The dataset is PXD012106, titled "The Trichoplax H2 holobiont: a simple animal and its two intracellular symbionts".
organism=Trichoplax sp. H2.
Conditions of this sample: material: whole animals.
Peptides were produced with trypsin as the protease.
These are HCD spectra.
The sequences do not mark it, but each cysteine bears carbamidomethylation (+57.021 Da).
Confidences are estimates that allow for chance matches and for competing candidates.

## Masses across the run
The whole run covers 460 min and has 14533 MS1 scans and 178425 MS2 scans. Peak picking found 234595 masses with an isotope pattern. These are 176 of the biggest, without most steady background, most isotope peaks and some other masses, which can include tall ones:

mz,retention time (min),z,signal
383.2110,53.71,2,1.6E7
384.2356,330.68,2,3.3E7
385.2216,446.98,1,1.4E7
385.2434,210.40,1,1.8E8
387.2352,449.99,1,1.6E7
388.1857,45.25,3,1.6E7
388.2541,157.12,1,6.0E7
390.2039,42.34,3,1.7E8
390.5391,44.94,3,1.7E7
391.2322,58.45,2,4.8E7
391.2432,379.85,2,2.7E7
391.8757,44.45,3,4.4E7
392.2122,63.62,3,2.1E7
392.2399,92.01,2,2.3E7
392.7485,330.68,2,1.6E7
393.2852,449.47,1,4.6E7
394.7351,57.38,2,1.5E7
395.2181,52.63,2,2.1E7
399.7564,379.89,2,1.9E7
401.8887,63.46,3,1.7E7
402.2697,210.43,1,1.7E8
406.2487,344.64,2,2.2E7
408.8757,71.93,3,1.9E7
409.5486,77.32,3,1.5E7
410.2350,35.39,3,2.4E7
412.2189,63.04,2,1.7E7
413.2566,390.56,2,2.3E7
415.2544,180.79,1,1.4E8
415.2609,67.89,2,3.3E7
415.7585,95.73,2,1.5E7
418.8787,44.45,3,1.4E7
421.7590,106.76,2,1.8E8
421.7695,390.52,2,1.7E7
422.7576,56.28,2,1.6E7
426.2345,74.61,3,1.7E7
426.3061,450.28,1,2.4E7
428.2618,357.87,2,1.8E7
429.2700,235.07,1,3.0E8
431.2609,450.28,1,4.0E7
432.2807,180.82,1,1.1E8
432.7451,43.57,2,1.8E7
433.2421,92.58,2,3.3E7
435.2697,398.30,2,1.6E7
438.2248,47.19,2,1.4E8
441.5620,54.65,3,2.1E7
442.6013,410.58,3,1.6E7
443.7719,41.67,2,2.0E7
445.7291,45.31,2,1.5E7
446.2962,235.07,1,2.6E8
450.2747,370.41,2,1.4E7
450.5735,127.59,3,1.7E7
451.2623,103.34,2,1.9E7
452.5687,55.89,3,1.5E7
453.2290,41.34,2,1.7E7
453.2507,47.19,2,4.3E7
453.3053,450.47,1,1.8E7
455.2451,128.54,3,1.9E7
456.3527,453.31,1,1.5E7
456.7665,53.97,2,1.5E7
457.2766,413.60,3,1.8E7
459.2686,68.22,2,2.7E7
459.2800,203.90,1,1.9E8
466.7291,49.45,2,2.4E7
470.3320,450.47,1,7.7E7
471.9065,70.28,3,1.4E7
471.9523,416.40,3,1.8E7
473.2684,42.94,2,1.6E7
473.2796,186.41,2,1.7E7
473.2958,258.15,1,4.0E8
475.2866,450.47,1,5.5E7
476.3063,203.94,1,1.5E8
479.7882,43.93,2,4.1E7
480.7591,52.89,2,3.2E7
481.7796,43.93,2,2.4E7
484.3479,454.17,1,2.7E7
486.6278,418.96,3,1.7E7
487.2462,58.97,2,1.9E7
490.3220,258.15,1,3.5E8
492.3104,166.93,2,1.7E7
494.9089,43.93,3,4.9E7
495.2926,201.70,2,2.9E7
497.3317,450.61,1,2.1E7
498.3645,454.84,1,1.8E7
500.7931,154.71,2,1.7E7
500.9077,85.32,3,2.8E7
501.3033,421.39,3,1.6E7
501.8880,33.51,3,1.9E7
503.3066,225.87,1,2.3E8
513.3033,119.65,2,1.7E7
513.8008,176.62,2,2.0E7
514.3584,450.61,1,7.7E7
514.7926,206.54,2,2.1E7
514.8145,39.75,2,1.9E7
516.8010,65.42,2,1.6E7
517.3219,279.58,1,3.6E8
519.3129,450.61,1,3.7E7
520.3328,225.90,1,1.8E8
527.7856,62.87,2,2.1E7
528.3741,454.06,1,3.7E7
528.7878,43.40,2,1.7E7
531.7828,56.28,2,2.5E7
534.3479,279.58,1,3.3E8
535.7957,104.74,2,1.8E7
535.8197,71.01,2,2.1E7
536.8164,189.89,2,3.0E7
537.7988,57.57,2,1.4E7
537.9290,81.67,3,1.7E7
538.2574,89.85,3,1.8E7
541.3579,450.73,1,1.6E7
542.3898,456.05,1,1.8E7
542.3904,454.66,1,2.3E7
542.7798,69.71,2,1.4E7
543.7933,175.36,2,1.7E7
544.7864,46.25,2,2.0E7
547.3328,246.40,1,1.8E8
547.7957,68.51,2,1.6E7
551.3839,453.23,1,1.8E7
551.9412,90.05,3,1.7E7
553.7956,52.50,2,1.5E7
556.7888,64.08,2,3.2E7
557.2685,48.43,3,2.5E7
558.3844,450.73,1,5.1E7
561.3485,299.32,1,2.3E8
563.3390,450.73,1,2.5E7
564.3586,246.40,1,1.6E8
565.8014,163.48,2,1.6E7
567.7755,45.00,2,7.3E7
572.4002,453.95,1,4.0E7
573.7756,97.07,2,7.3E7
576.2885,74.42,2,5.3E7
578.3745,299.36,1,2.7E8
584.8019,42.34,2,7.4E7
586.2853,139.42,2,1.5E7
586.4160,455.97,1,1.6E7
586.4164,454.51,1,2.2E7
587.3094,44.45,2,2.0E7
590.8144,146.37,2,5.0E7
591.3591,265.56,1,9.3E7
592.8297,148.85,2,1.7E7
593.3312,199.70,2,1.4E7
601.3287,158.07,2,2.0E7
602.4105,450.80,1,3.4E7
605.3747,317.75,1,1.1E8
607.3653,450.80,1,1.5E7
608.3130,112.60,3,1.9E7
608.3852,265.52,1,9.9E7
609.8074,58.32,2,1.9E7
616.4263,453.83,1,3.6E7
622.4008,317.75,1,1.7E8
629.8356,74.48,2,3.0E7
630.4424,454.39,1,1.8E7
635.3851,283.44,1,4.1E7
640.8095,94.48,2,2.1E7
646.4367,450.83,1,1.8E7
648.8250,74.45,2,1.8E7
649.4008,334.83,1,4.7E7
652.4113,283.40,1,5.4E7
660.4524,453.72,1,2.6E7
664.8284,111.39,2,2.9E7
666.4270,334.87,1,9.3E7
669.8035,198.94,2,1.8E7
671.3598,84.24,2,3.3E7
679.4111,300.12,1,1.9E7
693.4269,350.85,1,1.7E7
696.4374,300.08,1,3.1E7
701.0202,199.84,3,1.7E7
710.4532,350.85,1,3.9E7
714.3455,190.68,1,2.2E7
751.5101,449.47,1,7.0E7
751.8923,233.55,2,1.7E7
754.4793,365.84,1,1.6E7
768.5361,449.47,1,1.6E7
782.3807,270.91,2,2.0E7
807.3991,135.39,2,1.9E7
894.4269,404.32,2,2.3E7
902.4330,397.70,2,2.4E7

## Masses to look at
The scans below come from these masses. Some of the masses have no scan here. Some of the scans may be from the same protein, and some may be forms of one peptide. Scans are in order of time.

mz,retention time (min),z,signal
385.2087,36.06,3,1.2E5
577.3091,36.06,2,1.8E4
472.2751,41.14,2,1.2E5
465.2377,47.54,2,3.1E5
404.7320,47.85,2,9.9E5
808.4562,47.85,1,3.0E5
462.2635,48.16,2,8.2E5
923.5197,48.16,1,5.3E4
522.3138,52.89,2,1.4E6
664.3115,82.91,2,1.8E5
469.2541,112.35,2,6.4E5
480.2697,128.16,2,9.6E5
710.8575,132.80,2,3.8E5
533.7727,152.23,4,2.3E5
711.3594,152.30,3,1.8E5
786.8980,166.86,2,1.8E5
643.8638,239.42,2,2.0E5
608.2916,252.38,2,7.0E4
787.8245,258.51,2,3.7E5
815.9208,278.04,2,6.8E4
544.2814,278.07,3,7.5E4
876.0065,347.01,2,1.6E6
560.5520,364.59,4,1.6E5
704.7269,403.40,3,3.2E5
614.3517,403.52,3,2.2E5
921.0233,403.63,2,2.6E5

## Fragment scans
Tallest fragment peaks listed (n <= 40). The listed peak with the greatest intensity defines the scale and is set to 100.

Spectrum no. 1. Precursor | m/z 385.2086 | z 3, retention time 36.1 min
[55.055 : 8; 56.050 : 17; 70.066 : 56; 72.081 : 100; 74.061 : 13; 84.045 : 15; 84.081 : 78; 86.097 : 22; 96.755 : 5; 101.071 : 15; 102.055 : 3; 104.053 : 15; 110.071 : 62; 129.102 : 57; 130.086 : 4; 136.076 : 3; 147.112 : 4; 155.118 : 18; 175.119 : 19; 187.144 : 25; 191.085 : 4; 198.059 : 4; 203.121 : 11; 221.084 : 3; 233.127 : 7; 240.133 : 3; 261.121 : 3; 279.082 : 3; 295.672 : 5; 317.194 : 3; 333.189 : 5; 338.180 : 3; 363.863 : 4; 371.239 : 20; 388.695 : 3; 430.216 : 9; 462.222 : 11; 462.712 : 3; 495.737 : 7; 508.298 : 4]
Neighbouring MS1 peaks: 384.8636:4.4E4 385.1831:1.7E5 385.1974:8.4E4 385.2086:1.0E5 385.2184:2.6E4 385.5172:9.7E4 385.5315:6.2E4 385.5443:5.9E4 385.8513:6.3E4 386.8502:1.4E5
Annotated peaks: 70.066 imm. P; 72.081 imm. V; 84.045 imm. E-H2O; 84.081 imm. K-NH3; 101.071 imm. Q; 102.055 imm. E; 110.071 imm. H; 136.076 imm. Y; 175.119 y_1; 233.127 int(PY-CO); 240.133 b_2-NH3; 261.121 int(PY); 371.239 y_3; 508.298 y_4
Proposed sequence: KQPYEHPVR
Posterior probability: 0.90
From: Transmembrane 9 superfamily member (TRIADDRAFT_27647, B3S1C0, Trichoplax adhaerens)

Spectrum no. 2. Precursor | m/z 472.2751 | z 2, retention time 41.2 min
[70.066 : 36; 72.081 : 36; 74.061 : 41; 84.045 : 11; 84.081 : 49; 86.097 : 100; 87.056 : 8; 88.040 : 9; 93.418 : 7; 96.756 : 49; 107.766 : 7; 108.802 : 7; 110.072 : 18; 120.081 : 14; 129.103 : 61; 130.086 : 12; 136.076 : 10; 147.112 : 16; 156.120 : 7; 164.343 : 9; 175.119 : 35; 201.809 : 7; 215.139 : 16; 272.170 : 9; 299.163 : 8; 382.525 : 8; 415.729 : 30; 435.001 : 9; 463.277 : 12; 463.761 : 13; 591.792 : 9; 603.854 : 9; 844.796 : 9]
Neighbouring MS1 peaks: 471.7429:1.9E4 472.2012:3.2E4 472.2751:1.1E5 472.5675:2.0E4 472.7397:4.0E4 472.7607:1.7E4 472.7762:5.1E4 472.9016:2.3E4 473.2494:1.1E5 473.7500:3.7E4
Annotated peaks: none
Proposed sequence: no reliable match

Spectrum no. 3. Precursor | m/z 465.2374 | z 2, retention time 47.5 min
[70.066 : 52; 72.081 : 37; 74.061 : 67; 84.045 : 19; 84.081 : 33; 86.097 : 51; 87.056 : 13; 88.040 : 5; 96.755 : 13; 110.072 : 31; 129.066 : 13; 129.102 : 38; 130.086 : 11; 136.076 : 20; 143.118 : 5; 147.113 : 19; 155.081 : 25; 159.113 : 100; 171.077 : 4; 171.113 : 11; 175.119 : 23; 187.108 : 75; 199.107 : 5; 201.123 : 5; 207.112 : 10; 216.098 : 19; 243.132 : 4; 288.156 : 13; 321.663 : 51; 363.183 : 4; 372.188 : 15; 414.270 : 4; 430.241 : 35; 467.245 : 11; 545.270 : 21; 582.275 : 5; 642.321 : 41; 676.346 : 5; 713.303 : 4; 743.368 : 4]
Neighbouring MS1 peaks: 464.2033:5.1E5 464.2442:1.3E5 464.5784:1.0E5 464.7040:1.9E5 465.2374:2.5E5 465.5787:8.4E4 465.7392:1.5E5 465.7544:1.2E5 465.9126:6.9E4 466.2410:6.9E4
Annotated peaks: 70.066 imm. P; 72.081 imm. V; 74.061 imm. T; 88.040 imm. D; 159.113 a_2; 171.113 int(TP-CO); 175.119 y_1; 187.108 b_2; 199.107 int(TP); 201.123 int(VT); 207.112 y_4-NH3++; 288.156 b_3; 321.663 y_6++; 363.183 y_7-H2O++; 372.188 y_7++; 430.241 y_4; 545.270 y_5; 642.321 y_6; 743.368 y_7
Proposed sequence: SVTPDASPR
Posterior probability: 0.99
From: Ran-GTPase activating protein 1 C-terminal domain-containing protein (TRIADDRAFT_56415, B3RY26, Trichoplax adhaerens)

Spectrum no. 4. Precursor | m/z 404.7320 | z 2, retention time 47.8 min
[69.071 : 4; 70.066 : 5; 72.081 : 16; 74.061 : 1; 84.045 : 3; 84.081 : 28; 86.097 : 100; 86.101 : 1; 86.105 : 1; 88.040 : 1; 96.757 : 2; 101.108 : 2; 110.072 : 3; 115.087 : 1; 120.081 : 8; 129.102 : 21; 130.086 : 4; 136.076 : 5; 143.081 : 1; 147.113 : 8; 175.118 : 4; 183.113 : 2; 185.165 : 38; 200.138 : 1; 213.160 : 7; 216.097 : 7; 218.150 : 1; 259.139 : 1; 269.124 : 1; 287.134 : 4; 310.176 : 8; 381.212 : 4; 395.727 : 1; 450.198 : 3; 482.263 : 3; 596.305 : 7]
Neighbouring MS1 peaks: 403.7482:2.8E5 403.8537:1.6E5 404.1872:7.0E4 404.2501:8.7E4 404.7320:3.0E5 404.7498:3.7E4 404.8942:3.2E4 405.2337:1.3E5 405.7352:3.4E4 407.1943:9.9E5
Annotated peaks: 72.081 imm. V; 74.061 imm. T; 84.081 imm. K-NH3; 86.097 imm. L/I; 101.108 imm. K; 129.102 y_1-H2O; 130.086 y_1-NH3; 136.076 imm. Y; 147.113 y_1; 185.165 a_2; 213.160 b_2; 216.097 int(NT); 269.124 int(NTA-H2O); 287.134 int(NTA); 310.176 y_2; 381.212 y_3; 395.727 parent-H2O++; 450.198 int(NTAY); 482.263 y_4; 596.305 y_5
Proposed sequence: IVNTAYK
Posterior probability: 0.99
From: Transmembrane 9 superfamily member (TRIADDRAFT_27647, B3S1C0, Trichoplax adhaerens)

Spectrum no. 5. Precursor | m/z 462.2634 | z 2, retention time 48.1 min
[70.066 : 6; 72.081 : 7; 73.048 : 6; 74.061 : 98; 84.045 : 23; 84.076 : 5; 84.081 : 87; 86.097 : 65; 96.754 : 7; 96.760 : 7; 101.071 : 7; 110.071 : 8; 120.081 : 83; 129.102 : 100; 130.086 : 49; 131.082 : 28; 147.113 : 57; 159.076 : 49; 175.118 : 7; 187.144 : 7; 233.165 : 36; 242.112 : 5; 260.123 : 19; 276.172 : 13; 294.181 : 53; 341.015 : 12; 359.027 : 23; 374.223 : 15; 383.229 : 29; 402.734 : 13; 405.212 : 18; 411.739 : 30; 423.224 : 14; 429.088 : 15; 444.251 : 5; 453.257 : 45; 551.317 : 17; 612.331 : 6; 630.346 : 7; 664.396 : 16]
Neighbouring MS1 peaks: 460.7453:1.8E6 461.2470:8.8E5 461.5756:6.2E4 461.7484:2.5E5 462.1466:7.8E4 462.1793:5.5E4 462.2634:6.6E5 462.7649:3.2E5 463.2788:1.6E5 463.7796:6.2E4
Annotated peaks: 74.061 a_1; 84.045 imm. E-H2O; 84.081 imm. K-NH3; 86.097 imm. L/I; 120.081 imm. F; 129.102 y_1-H2O; 130.086 y_1-NH3; 131.082 a_2; 147.113 y_1; 159.076 b_2; 242.112 b_3-H2O; 260.123 b_3; 276.172 y_2-H2O; 294.181 y_2; 374.223 y_6-H2O++; 383.229 y_6++; 402.734 y_7-H2O++; 405.212 y_3-H2O; 411.739 y_7++; 423.224 y_3; 453.257 parent-H2O++; 551.317 y_4; 612.331 b_6-H2O; 630.346 b_6; 664.396 y_5
Proposed sequence: TGTLKEFK
Posterior probability: 0.99
From: glycine hydroxymethyltransferase (TRIADDRAFT_53932, B3RMF1, Trichoplax adhaerens)

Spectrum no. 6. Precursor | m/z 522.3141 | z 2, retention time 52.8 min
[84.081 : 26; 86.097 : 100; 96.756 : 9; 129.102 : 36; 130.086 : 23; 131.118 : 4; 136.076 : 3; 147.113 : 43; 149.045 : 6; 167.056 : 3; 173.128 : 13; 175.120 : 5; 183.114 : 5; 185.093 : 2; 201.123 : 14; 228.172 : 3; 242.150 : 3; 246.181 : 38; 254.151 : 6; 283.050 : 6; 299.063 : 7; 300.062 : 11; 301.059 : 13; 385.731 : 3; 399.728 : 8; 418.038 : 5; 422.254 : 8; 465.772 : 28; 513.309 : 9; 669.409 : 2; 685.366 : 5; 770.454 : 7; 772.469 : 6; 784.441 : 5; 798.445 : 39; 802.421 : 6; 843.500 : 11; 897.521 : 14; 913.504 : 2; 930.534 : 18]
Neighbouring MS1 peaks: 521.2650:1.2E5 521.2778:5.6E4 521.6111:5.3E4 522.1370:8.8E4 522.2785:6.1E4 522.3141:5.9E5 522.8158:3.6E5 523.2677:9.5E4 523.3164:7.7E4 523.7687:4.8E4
Annotated peaks: 84.081 imm. K-NH3; 86.097 imm. L/I; 129.102 y_1-H2O; 130.086 y_1-NH3; 147.113 y_1; 173.128 a_2; 183.114 b_2-H2O; 201.123 b_2; 228.172 y_2-H2O; 246.181 y_2; 254.151 b_3-H2O; 399.728 b_7++; 422.254 y_7++; 465.772 y_8++; 513.309 parent-H2O++; 669.409 b_6; 770.454 a_7; 772.469 y_6; 798.445 b_7; 843.500 y_7; 897.521 b_8; 913.504 y_8-NH3; 930.534 y_8
Proposed sequence: ISALRQEVK
Posterior probability: 0.99
From: glycine hydroxymethyltransferase (TRIADDRAFT_53932, B3RMF1, Trichoplax adhaerens)

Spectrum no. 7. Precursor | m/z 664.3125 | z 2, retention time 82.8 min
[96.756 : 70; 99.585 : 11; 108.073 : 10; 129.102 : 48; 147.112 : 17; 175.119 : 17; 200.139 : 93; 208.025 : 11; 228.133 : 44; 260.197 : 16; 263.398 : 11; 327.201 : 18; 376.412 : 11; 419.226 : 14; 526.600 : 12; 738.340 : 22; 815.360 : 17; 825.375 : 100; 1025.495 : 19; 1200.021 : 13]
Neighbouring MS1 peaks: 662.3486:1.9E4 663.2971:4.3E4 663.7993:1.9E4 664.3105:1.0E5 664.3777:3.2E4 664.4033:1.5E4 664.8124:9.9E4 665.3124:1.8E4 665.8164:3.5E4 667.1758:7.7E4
Annotated peaks: none
Proposed sequence: not identified

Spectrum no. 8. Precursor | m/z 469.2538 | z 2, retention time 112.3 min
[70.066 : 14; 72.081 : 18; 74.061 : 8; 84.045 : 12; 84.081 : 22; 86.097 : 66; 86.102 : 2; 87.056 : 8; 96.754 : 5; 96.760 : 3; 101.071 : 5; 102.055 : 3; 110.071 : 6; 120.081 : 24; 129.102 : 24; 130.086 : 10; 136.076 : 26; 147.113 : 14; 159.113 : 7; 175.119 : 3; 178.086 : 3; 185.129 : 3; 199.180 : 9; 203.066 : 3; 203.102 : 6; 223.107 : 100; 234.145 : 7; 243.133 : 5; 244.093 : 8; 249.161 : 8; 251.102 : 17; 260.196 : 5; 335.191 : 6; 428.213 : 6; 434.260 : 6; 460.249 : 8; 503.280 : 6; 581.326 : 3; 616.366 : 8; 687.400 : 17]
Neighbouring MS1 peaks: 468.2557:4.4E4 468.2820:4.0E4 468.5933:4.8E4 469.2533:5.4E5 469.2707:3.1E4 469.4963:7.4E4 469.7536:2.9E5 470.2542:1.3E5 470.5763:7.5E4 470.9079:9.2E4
Annotated peaks: 84.045 imm. Q-NH3; 84.081 imm. K-NH3; 86.097 imm. L/I; 101.071 imm. Q; 129.102 y_1-H2O; 130.086 y_1-NH3; 136.076 imm. Y; 147.113 y_1; 185.129 int(AL); 223.107 a_2; 244.093 int(DQ); 251.102 b_2; 260.196 y_2; 428.213 int(ALDQ); 460.249 parent-H2O++; 503.280 y_4; 616.366 y_5; 687.400 y_6
Proposed sequence: SYALDQIK
Posterior probability: 0.99
From: Transmembrane 9 superfamily member (TRIADDRAFT_27647, B3S1C0, Trichoplax adhaerens)

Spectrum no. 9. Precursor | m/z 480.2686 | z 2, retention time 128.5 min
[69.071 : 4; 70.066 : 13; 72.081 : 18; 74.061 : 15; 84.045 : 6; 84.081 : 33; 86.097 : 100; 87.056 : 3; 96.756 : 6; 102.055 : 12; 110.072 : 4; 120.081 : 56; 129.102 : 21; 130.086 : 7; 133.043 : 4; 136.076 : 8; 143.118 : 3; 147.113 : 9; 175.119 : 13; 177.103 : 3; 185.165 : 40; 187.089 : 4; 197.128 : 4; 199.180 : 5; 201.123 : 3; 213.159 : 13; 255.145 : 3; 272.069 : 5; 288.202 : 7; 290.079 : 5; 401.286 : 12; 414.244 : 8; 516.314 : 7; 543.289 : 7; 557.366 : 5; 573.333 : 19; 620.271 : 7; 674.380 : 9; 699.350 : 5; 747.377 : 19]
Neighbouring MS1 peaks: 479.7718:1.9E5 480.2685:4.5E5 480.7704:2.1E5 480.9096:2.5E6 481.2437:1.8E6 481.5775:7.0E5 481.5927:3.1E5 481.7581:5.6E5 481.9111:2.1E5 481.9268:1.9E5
Annotated peaks: 70.066 imm. P; 72.081 imm. V; 84.045 imm. E-H2O; 86.097 imm. L/I; 102.055 imm. E; 120.081 imm. F; 175.119 y_1; 185.165 a_2; 213.159 b_2; 255.145 y_2-NH3; 414.244 y_4; 543.289 y_5; 747.377 y_7
Proposed sequence: IVGFEAAPR
Posterior probability: 0.98
From: Transmembrane 9 superfamily member (TRIADDRAFT_27647, B3S1C0, Trichoplax adhaerens)
Further peaks fit a co-eluting peptide: KTTCEFTGDILR, 3+, precursor 480.91. Ions: 288.202 y_2; 401.286 y_3; 516.314 y_4; 573.333 y_5; 620.271 b_5; 674.380 y_6

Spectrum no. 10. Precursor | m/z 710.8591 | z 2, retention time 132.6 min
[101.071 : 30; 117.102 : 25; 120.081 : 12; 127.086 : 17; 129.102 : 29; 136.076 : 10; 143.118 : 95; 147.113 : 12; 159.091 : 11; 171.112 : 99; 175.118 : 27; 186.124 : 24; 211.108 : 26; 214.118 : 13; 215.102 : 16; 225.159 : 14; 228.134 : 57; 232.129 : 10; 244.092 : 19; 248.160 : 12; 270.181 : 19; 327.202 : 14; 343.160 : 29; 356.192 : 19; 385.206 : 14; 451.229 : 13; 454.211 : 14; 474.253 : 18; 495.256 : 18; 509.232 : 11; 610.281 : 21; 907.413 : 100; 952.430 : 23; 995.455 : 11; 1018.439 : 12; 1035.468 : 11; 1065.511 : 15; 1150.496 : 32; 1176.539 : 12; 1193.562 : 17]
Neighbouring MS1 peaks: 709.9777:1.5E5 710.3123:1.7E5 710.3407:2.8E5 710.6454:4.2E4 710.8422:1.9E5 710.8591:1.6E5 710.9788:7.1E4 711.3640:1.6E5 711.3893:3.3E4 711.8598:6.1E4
Annotated peaks: 101.071 imm. Q; 120.081 imm. F; 129.102 y_1-H2O; 147.113 y_1; 211.108 b_2-NH3; 228.134 b_2; 343.160 int(NEV); 356.192 b_3; 495.256 y_4; 610.281 y_5; 952.430 y_8; 1065.511 y_9; 1176.539 y_10-NH3; 1193.562 y_10
Proposed sequence: VQQLNEVDFSNK
Posterior probability: 0.99
From: Ran-GTPase activating protein 1 C-terminal domain-containing protein (TRIADDRAFT_56415, B3RY26, Trichoplax adhaerens)

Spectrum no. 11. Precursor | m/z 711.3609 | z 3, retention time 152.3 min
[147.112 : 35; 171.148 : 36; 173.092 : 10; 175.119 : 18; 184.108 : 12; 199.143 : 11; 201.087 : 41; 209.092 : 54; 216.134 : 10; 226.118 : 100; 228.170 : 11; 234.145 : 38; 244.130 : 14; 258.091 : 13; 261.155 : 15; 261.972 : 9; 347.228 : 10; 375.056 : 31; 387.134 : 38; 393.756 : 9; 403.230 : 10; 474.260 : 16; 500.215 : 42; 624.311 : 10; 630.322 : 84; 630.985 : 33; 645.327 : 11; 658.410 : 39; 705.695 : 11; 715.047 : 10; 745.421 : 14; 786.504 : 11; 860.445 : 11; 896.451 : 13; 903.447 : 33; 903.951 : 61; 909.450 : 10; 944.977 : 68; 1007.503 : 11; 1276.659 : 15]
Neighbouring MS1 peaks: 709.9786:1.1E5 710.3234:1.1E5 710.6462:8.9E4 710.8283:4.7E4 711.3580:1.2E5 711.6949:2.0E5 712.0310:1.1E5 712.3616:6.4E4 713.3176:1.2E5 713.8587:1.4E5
Annotated peaks: 147.112 y_1; 216.134 a_2; 226.118 b_2-H2O; 234.145 y_2; 244.130 b_2; 258.091 int(PC); 347.228 y_3; 387.134 int(PCE); 393.756 y_7++; 500.215 b_8-NH3++; 630.322 y_12-NH3++; 658.410 y_6; 705.695 parent-NH3+++; 786.504 y_7; 896.451 y_16++; 944.977 y_17++; 1276.659 y_12
Proposed sequence: DKPCEILCGSADKPITISK
Posterior probability: 0.90
From: Transmembrane 9 superfamily member (TRIADDRAFT_27647, B3S1C0, Trichoplax adhaerens)

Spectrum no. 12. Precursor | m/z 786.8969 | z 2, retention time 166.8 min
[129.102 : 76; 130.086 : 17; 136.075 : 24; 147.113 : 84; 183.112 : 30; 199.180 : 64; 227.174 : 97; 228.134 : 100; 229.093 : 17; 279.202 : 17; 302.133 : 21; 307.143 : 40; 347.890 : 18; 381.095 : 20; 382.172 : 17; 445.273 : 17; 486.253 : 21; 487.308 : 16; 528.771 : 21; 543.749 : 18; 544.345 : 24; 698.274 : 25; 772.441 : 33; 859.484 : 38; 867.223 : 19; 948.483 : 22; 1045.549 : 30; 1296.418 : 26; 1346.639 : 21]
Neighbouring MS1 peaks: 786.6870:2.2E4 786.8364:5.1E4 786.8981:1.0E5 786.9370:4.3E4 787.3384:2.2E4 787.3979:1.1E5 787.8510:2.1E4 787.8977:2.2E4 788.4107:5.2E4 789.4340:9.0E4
Annotated peaks: 129.102 y_1-H2O; 130.086 y_1-NH3; 147.113 y_1; 228.134 b_2; 382.172 b_4-NH3; 445.273 y_4; 544.345 y_5; 859.484 y_8; 1045.549 y_10
Proposed sequence: LNNGEDASEVVNAIK
Posterior probability: 0.90
From: Ran-GTPase activating protein 1 C-terminal domain-containing protein (TRIADDRAFT_56415, B3RY26, Trichoplax adhaerens)

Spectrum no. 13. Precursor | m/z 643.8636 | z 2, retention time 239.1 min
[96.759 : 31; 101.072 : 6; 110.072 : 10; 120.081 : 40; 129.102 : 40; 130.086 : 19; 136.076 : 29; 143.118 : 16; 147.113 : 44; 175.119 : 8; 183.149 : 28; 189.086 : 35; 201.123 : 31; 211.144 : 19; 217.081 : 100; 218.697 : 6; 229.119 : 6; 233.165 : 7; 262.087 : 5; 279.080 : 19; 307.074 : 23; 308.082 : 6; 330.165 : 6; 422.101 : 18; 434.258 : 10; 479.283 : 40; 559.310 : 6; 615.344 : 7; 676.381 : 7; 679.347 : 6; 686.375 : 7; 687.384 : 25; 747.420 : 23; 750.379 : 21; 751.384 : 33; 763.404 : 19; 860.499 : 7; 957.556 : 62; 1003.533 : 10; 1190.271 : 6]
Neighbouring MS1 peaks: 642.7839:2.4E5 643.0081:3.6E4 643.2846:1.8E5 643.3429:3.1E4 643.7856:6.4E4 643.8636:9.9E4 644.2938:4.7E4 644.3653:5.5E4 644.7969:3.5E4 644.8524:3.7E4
Annotated peaks: 129.102 y_1-H2O; 130.086 y_1-NH3; 147.113 y_1; 183.149 int(IP-CO); 189.086 a_2; 201.123 int(SL); 211.144 int(IP); 217.081 b_2; 330.165 b_3; 434.258 y_4; 479.283 y_9++; 676.381 y_6; 747.420 y_7; 860.499 y_8; 957.556 y_9
Proposed sequence: SEIPLALESLSK
Posterior probability: 0.99
From: Ran-GTPase activating protein 1 C-terminal domain-containing protein (TRIADDRAFT_56415, B3RY26, Trichoplax adhaerens)

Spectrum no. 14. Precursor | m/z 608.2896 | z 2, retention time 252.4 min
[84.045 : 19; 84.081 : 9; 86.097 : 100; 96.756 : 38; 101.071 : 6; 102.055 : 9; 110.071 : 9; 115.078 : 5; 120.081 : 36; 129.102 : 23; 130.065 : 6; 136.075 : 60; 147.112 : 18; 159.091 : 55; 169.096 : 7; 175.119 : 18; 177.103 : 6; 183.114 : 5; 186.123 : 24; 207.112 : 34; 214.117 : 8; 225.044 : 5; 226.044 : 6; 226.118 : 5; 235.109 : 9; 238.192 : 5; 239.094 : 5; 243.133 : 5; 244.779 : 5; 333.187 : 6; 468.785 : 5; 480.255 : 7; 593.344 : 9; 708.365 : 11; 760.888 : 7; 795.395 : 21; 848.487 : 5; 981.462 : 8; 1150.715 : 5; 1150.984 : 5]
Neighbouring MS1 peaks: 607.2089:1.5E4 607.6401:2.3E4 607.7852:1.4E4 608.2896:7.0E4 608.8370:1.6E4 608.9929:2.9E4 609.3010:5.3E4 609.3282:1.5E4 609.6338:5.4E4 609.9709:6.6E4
Annotated peaks: 86.097 imm. L/I; 120.081 imm. F; 136.075 imm. Y; 159.091 imm. W; 175.119 y_1; 207.112 a_2; 235.109 b_2; 333.187 y_3; 480.255 y_4; 593.344 y_5; 708.365 y_6; 795.395 y_7
Proposed sequence: AYWSDIFTGR
Posterior probability: 0.90
From: Ran-GTPase activating protein 1 C-terminal domain-containing protein (TRIADDRAFT_56415, B3RY26, Trichoplax adhaerens)

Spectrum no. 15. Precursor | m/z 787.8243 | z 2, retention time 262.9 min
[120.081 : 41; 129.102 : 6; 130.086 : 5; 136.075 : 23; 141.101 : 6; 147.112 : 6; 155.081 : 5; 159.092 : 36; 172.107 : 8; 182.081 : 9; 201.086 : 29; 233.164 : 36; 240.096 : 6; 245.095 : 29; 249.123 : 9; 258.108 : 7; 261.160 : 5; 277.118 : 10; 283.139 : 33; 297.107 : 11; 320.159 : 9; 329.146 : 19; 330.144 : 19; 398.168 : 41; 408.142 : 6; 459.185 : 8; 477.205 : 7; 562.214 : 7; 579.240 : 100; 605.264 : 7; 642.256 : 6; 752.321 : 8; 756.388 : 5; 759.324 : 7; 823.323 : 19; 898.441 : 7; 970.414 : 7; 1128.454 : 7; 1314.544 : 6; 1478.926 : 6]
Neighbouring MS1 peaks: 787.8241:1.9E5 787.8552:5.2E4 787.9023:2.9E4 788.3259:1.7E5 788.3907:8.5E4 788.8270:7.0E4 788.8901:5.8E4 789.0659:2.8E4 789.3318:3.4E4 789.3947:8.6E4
Annotated peaks: 120.081 imm. F; 136.075 imm. Y; 155.081 int(PG); 182.081 y_1; 201.086 int(AE); 240.096 int(EQ-H2O); 245.095 int(PM(+15.99)); 249.123 a_2; 258.108 int(EQ); 277.118 b_2; 283.139 int(PGQ); 297.107 y_2; 320.159 a_3; 329.146 int(AEQ); 330.144 b_3-H2O; 398.168 int(PGQD); 408.142 y_3-NH3; 459.185 b_4-H2O; 477.205 b_4; 562.214 y_5-NH3; 579.240 y_5; 605.264 b_5; 642.256 int(PM(+15.99)PGQD); 752.321 b_6; 759.324 y_7-CH4SO; 823.323 y_7; 970.414 y_8
Proposed sequence: EFAEQFPM(+15.99)PGQDY
Posterior probability: 0.99
From: glycine hydroxymethyltransferase (TRIADDRAFT_53932, B3RMF1, Trichoplax adhaerens)

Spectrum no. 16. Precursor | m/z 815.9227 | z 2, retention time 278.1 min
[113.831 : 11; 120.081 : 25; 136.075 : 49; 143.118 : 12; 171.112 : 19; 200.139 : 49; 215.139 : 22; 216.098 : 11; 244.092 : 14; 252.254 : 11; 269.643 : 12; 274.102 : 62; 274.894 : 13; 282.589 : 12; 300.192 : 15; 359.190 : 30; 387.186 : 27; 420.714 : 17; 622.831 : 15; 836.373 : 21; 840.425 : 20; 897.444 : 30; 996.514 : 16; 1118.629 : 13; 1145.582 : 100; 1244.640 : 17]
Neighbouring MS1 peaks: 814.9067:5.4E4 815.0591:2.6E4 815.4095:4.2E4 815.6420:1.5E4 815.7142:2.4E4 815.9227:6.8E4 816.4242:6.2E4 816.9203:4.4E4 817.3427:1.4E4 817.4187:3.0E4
Annotated peaks: 274.102 b_3; 359.190 a_4; 387.186 b_4; 622.831 y_11++; 836.373 y_7; 1145.582 y_10; 1244.640 y_11
Proposed sequence: SEGIVPLVCALACNK
Posterior probability: 0.90
From: Ran-GTPase activating protein 1 C-terminal domain-containing protein (TRIADDRAFT_56415, B3RY26, Trichoplax adhaerens)

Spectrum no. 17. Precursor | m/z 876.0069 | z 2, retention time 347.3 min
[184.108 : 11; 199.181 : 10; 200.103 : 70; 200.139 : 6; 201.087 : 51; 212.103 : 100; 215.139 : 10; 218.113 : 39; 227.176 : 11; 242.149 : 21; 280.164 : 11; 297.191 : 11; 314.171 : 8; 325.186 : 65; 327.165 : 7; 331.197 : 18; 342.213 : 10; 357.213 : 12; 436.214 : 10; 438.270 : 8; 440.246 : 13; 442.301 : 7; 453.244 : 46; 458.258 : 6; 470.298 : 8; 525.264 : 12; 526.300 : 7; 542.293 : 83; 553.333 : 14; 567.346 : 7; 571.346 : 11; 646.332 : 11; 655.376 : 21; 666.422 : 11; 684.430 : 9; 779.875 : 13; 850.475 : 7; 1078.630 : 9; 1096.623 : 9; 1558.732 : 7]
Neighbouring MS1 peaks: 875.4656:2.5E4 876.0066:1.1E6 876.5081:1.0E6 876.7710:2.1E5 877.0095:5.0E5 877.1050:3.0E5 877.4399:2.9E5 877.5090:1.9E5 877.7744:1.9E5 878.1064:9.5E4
Annotated peaks: none
Proposed sequence: no peptide assigned

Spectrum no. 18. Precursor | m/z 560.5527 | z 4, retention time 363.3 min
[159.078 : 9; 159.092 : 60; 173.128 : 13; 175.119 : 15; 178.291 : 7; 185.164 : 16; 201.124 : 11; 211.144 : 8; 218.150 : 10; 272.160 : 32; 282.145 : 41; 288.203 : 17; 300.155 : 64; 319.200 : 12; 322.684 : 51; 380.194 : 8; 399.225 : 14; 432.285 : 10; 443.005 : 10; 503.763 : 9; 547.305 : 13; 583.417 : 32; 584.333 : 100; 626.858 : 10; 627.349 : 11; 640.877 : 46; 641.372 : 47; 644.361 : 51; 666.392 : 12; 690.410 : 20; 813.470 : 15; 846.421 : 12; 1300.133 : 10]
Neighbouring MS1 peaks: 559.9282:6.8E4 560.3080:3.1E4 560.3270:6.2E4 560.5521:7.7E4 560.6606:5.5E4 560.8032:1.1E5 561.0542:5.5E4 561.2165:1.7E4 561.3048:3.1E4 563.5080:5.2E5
Annotated peaks: 159.078 b_2; 201.124 y_2-NH3; 218.150 y_2; 272.160 int(GTL); 319.200 y_3; 322.684 y_6++; 380.194 y_7++; 432.285 y_4; 547.305 y_5; 644.361 y_6; 846.421 y_8
Proposed sequence: TGTLKEFKEFVISDPDITAK
Posterior probability: 0.90
From: glycine hydroxymethyltransferase (TRIADDRAFT_53932, B3RMF1, Trichoplax adhaerens)

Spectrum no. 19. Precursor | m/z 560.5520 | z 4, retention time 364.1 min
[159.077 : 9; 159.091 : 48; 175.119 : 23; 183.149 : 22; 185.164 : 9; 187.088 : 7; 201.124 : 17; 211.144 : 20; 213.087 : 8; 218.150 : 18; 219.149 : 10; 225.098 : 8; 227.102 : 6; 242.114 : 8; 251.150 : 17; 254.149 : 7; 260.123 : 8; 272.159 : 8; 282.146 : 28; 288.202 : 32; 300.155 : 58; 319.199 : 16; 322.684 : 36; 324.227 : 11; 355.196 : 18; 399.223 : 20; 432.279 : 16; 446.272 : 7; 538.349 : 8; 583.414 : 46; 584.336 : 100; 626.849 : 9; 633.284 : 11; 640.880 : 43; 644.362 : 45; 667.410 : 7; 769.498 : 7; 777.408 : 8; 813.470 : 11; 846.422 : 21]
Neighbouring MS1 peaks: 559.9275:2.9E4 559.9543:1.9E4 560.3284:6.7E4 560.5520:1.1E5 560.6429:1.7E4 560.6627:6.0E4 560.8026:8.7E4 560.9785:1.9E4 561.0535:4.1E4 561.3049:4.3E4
The same precursor as scan 18. Recurring here: scan 18's b_2, y_2, y_3, y_4, y_6, y_6++ and y_8.
Annotated peaks: 159.077 b_2; 201.124 y_2-NH3; 218.150 y_2; 242.114 b_3-H2O; 251.150 b_5++; 254.149 int(GTL-H2O); 260.123 b_3; 272.159 int(GTL); 319.199 y_3; 322.684 y_6++; 355.196 b_4-H2O; 432.279 y_4; 644.362 y_6; 777.408 b_7; 846.422 y_8
Proposed sequence: TGTLKEFKEFVISDPDITAK
Posterior probability: 0.90
From: glycine hydroxymethyltransferase (TRIADDRAFT_53932, B3RMF1, Trichoplax adhaerens)

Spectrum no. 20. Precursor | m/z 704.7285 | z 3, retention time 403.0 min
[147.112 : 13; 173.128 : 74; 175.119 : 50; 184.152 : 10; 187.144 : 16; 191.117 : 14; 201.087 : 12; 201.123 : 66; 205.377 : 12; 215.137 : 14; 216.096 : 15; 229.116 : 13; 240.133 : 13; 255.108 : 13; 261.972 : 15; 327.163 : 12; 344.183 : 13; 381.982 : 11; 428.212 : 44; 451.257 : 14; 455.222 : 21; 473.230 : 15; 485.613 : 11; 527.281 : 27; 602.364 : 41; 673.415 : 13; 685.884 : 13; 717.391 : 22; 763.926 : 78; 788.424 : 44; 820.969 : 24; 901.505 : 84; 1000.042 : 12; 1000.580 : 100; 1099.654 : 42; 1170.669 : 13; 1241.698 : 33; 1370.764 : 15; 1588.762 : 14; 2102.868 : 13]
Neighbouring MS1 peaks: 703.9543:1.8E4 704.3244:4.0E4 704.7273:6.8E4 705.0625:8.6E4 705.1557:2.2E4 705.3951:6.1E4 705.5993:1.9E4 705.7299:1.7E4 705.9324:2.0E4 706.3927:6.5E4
Annotated peaks: 173.128 a_2; 175.119 y_1; 187.144 int(TI-CO); 201.087 int(EA); 201.123 b_2; 215.137 int(TI); 216.096 int(NT); 229.116 int(VE); 240.133 b_3-H2O; 451.257 y_8++; 455.222 b_5-H2O; 473.230 b_5; 602.364 y_5; 685.884 y_13++; 717.391 y_6; 763.926 y_15++; 788.424 y_7; 901.505 y_8; 1000.042 y_20++; 1000.580 y_9; 1099.654 y_10; 1170.669 y_11; 1241.698 y_12; 1370.764 y_13
Proposed sequence: LSGNTIGVEAAVVIADALKDR
Posterior probability: 0.99
From: Ran-GTPase activating protein 1 C-terminal domain-containing protein (TRIADDRAFT_56415, B3RY26, Trichoplax adhaerens)

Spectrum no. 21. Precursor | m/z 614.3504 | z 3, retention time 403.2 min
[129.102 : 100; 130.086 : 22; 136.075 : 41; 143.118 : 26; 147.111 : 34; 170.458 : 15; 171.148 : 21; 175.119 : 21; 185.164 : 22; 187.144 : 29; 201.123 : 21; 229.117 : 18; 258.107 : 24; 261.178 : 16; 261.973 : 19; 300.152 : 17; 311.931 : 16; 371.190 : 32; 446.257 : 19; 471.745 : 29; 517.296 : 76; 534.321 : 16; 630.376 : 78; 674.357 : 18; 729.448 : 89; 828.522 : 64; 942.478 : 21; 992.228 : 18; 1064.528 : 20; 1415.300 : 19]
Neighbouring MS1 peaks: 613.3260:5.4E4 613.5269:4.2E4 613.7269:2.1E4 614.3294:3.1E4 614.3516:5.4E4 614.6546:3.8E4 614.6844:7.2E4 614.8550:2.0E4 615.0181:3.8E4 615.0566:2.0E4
Relative to scan 20, the neutral mass is about 271.13 Da lighter. Recurring here: that scan's b_2. Moved by the same mass: that scan's y_6 to 446.257 (y_4 here), y_7 to 517.296 (y_5 here), y_8 to 630.376 (y_6 here), y_9 to 729.448 (y_7 here), y_10 to 828.522 (y_8 here).
Annotated peaks: 129.102 y_1-H2O; 130.086 y_1-NH3; 147.111 y_1; 201.123 b_2; 229.117 int(VE); 258.107 int(ADA); 300.152 int(VEA); 371.190 int(VEAA); 446.257 y_4; 517.296 y_5; 630.376 y_6; 729.448 y_7; 828.522 y_8; 942.478 b_10
Proposed sequence: LSGNTIGVEAAVVIADALK
Posterior probability: 0.90
From: Ran-GTPase activating protein 1 C-terminal domain-containing protein (TRIADDRAFT_56415, B3RY26, Trichoplax adhaerens)

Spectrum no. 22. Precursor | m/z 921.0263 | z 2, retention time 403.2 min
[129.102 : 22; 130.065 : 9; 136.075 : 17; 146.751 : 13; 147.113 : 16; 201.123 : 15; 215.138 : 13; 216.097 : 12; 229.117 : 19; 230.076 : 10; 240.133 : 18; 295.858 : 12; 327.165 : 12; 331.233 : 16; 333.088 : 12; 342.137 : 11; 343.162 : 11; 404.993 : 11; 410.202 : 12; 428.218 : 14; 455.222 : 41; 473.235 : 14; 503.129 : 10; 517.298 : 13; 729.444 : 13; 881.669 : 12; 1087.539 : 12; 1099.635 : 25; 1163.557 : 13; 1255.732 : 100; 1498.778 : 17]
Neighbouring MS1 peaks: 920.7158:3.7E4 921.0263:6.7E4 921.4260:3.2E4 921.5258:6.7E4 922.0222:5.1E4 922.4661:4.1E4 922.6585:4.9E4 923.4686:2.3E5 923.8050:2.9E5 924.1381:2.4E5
The same neutral mass as scan 21, in a different charge state and at about the same time. Shared peaks include that scan's b_2, y_1, y_5 and y_7.
Annotated peaks: 129.102 y_1-H2O; 147.113 y_1; 201.123 b_2; 215.138 int(TI); 216.097 int(NT); 229.117 int(VE); 240.133 b_3-H2O; 331.233 y_3; 455.222 b_5-H2O; 473.235 b_5; 517.298 y_5; 729.444 y_7; 1099.635 y_11; 1255.732 y_13
Proposed sequence: LSGNTIGVEAAVVIADALK
Posterior probability: 0.90
From: Ran-GTPase activating protein 1 C-terminal domain-containing protein (TRIADDRAFT_56415, B3RY26, Trichoplax adhaerens)

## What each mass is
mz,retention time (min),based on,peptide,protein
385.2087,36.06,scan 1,KQPYEHPVR,Transmembrane 9 superfamily member (B3S1C0)
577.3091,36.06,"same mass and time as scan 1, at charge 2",KQPYEHPVR,Transmembrane 9 superfamily member (B3S1C0)
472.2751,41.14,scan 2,unassigned,-
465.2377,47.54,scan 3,SVTPDASPR,Ran-GTPase activating protein 1 C-terminal domain-containing protein (B3RY26)
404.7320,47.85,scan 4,IVNTAYK,Transmembrane 9 superfamily member (B3S1C0)
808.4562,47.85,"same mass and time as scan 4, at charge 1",IVNTAYK,Transmembrane 9 superfamily member (B3S1C0)
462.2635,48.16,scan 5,TGTLKEFK,glycine hydroxymethyltransferase (B3RMF1)
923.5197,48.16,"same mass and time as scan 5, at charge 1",TGTLKEFK,glycine hydroxymethyltransferase (B3RMF1)
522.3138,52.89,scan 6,ISALRQEVK,glycine hydroxymethyltransferase (B3RMF1)
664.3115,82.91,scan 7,unassigned,-
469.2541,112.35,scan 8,SYALDQIK,Transmembrane 9 superfamily member (B3S1C0)
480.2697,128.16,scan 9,IVGFEAAPR,Transmembrane 9 superfamily member (B3S1C0)
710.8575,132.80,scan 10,VQQLNEVDFSNK,Ran-GTPase activating protein 1 C-terminal domain-containing protein (B3RY26)
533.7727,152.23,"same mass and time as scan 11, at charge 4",DKPCEILCGSADKPITISK,Transmembrane 9 superfamily member (B3S1C0)
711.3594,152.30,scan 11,DKPCEILCGSADKPITISK,Transmembrane 9 superfamily member (B3S1C0)
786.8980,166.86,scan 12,LNNGEDASEVVNAIK,Ran-GTPase activating protein 1 C-terminal domain-containing protein (B3RY26)
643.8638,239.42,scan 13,SEIPLALESLSK,Ran-GTPase activating protein 1 C-terminal domain-containing protein (B3RY26)
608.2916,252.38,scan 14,AYWSDIFTGR,Ran-GTPase activating protein 1 C-terminal domain-containing protein (B3RY26)
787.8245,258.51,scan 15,EFAEQFPM(+15.99)PGQDY,glycine hydroxymethyltransferase (B3RMF1)
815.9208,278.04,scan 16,SEGIVPLVCALACNK,Ran-GTPase activating protein 1 C-terminal domain-containing protein (B3RY26)
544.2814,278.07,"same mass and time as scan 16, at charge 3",SEGIVPLVCALACNK,Ran-GTPase activating protein 1 C-terminal domain-containing protein (B3RY26)
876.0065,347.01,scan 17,unassigned,-
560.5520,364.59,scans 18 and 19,TGTLKEFKEFVISDPDITAK,glycine hydroxymethyltransferase (B3RMF1)
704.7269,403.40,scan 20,LSGNTIGVEAAVVIADALKDR,Ran-GTPase activating protein 1 C-terminal domain-containing protein (B3RY26)
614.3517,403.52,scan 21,LSGNTIGVEAAVVIADALK,Ran-GTPase activating protein 1 C-terminal domain-containing protein (B3RY26)
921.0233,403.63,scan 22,LSGNTIGVEAAVVIADALK,Ran-GTPase activating protein 1 C-terminal domain-containing protein (B3RY26)

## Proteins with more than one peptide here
- Scans 1, 4, 8, 9 and 11: 5 peptides of Transmembrane 9 superfamily member (TRIADDRAFT_27647, B3S1C0, Trichoplax adhaerens). These scans cover residues 82-88, 94-112, 187-203 and 456-464 of its 624 residues.
- Scans 3, 10, 12, 13, 14, 16, 20, 21 and 22: 8 peptides of Ran-GTPase activating protein 1 C-terminal domain-containing protein (TRIADDRAFT_56415, B3RY26, Trichoplax adhaerens). These scans cover residues 16-27, 31-45, 55-75, 81-90, 93-104, 218-232 and 404-412 of its 497 residues.
- Scans 5, 6, 15, 18 and 19: 4 peptides of glycine hydroxymethyltransferase (TRIADDRAFT_53932, B3RMF1, Trichoplax adhaerens). These scans cover residues 491-532 of its 532 residues.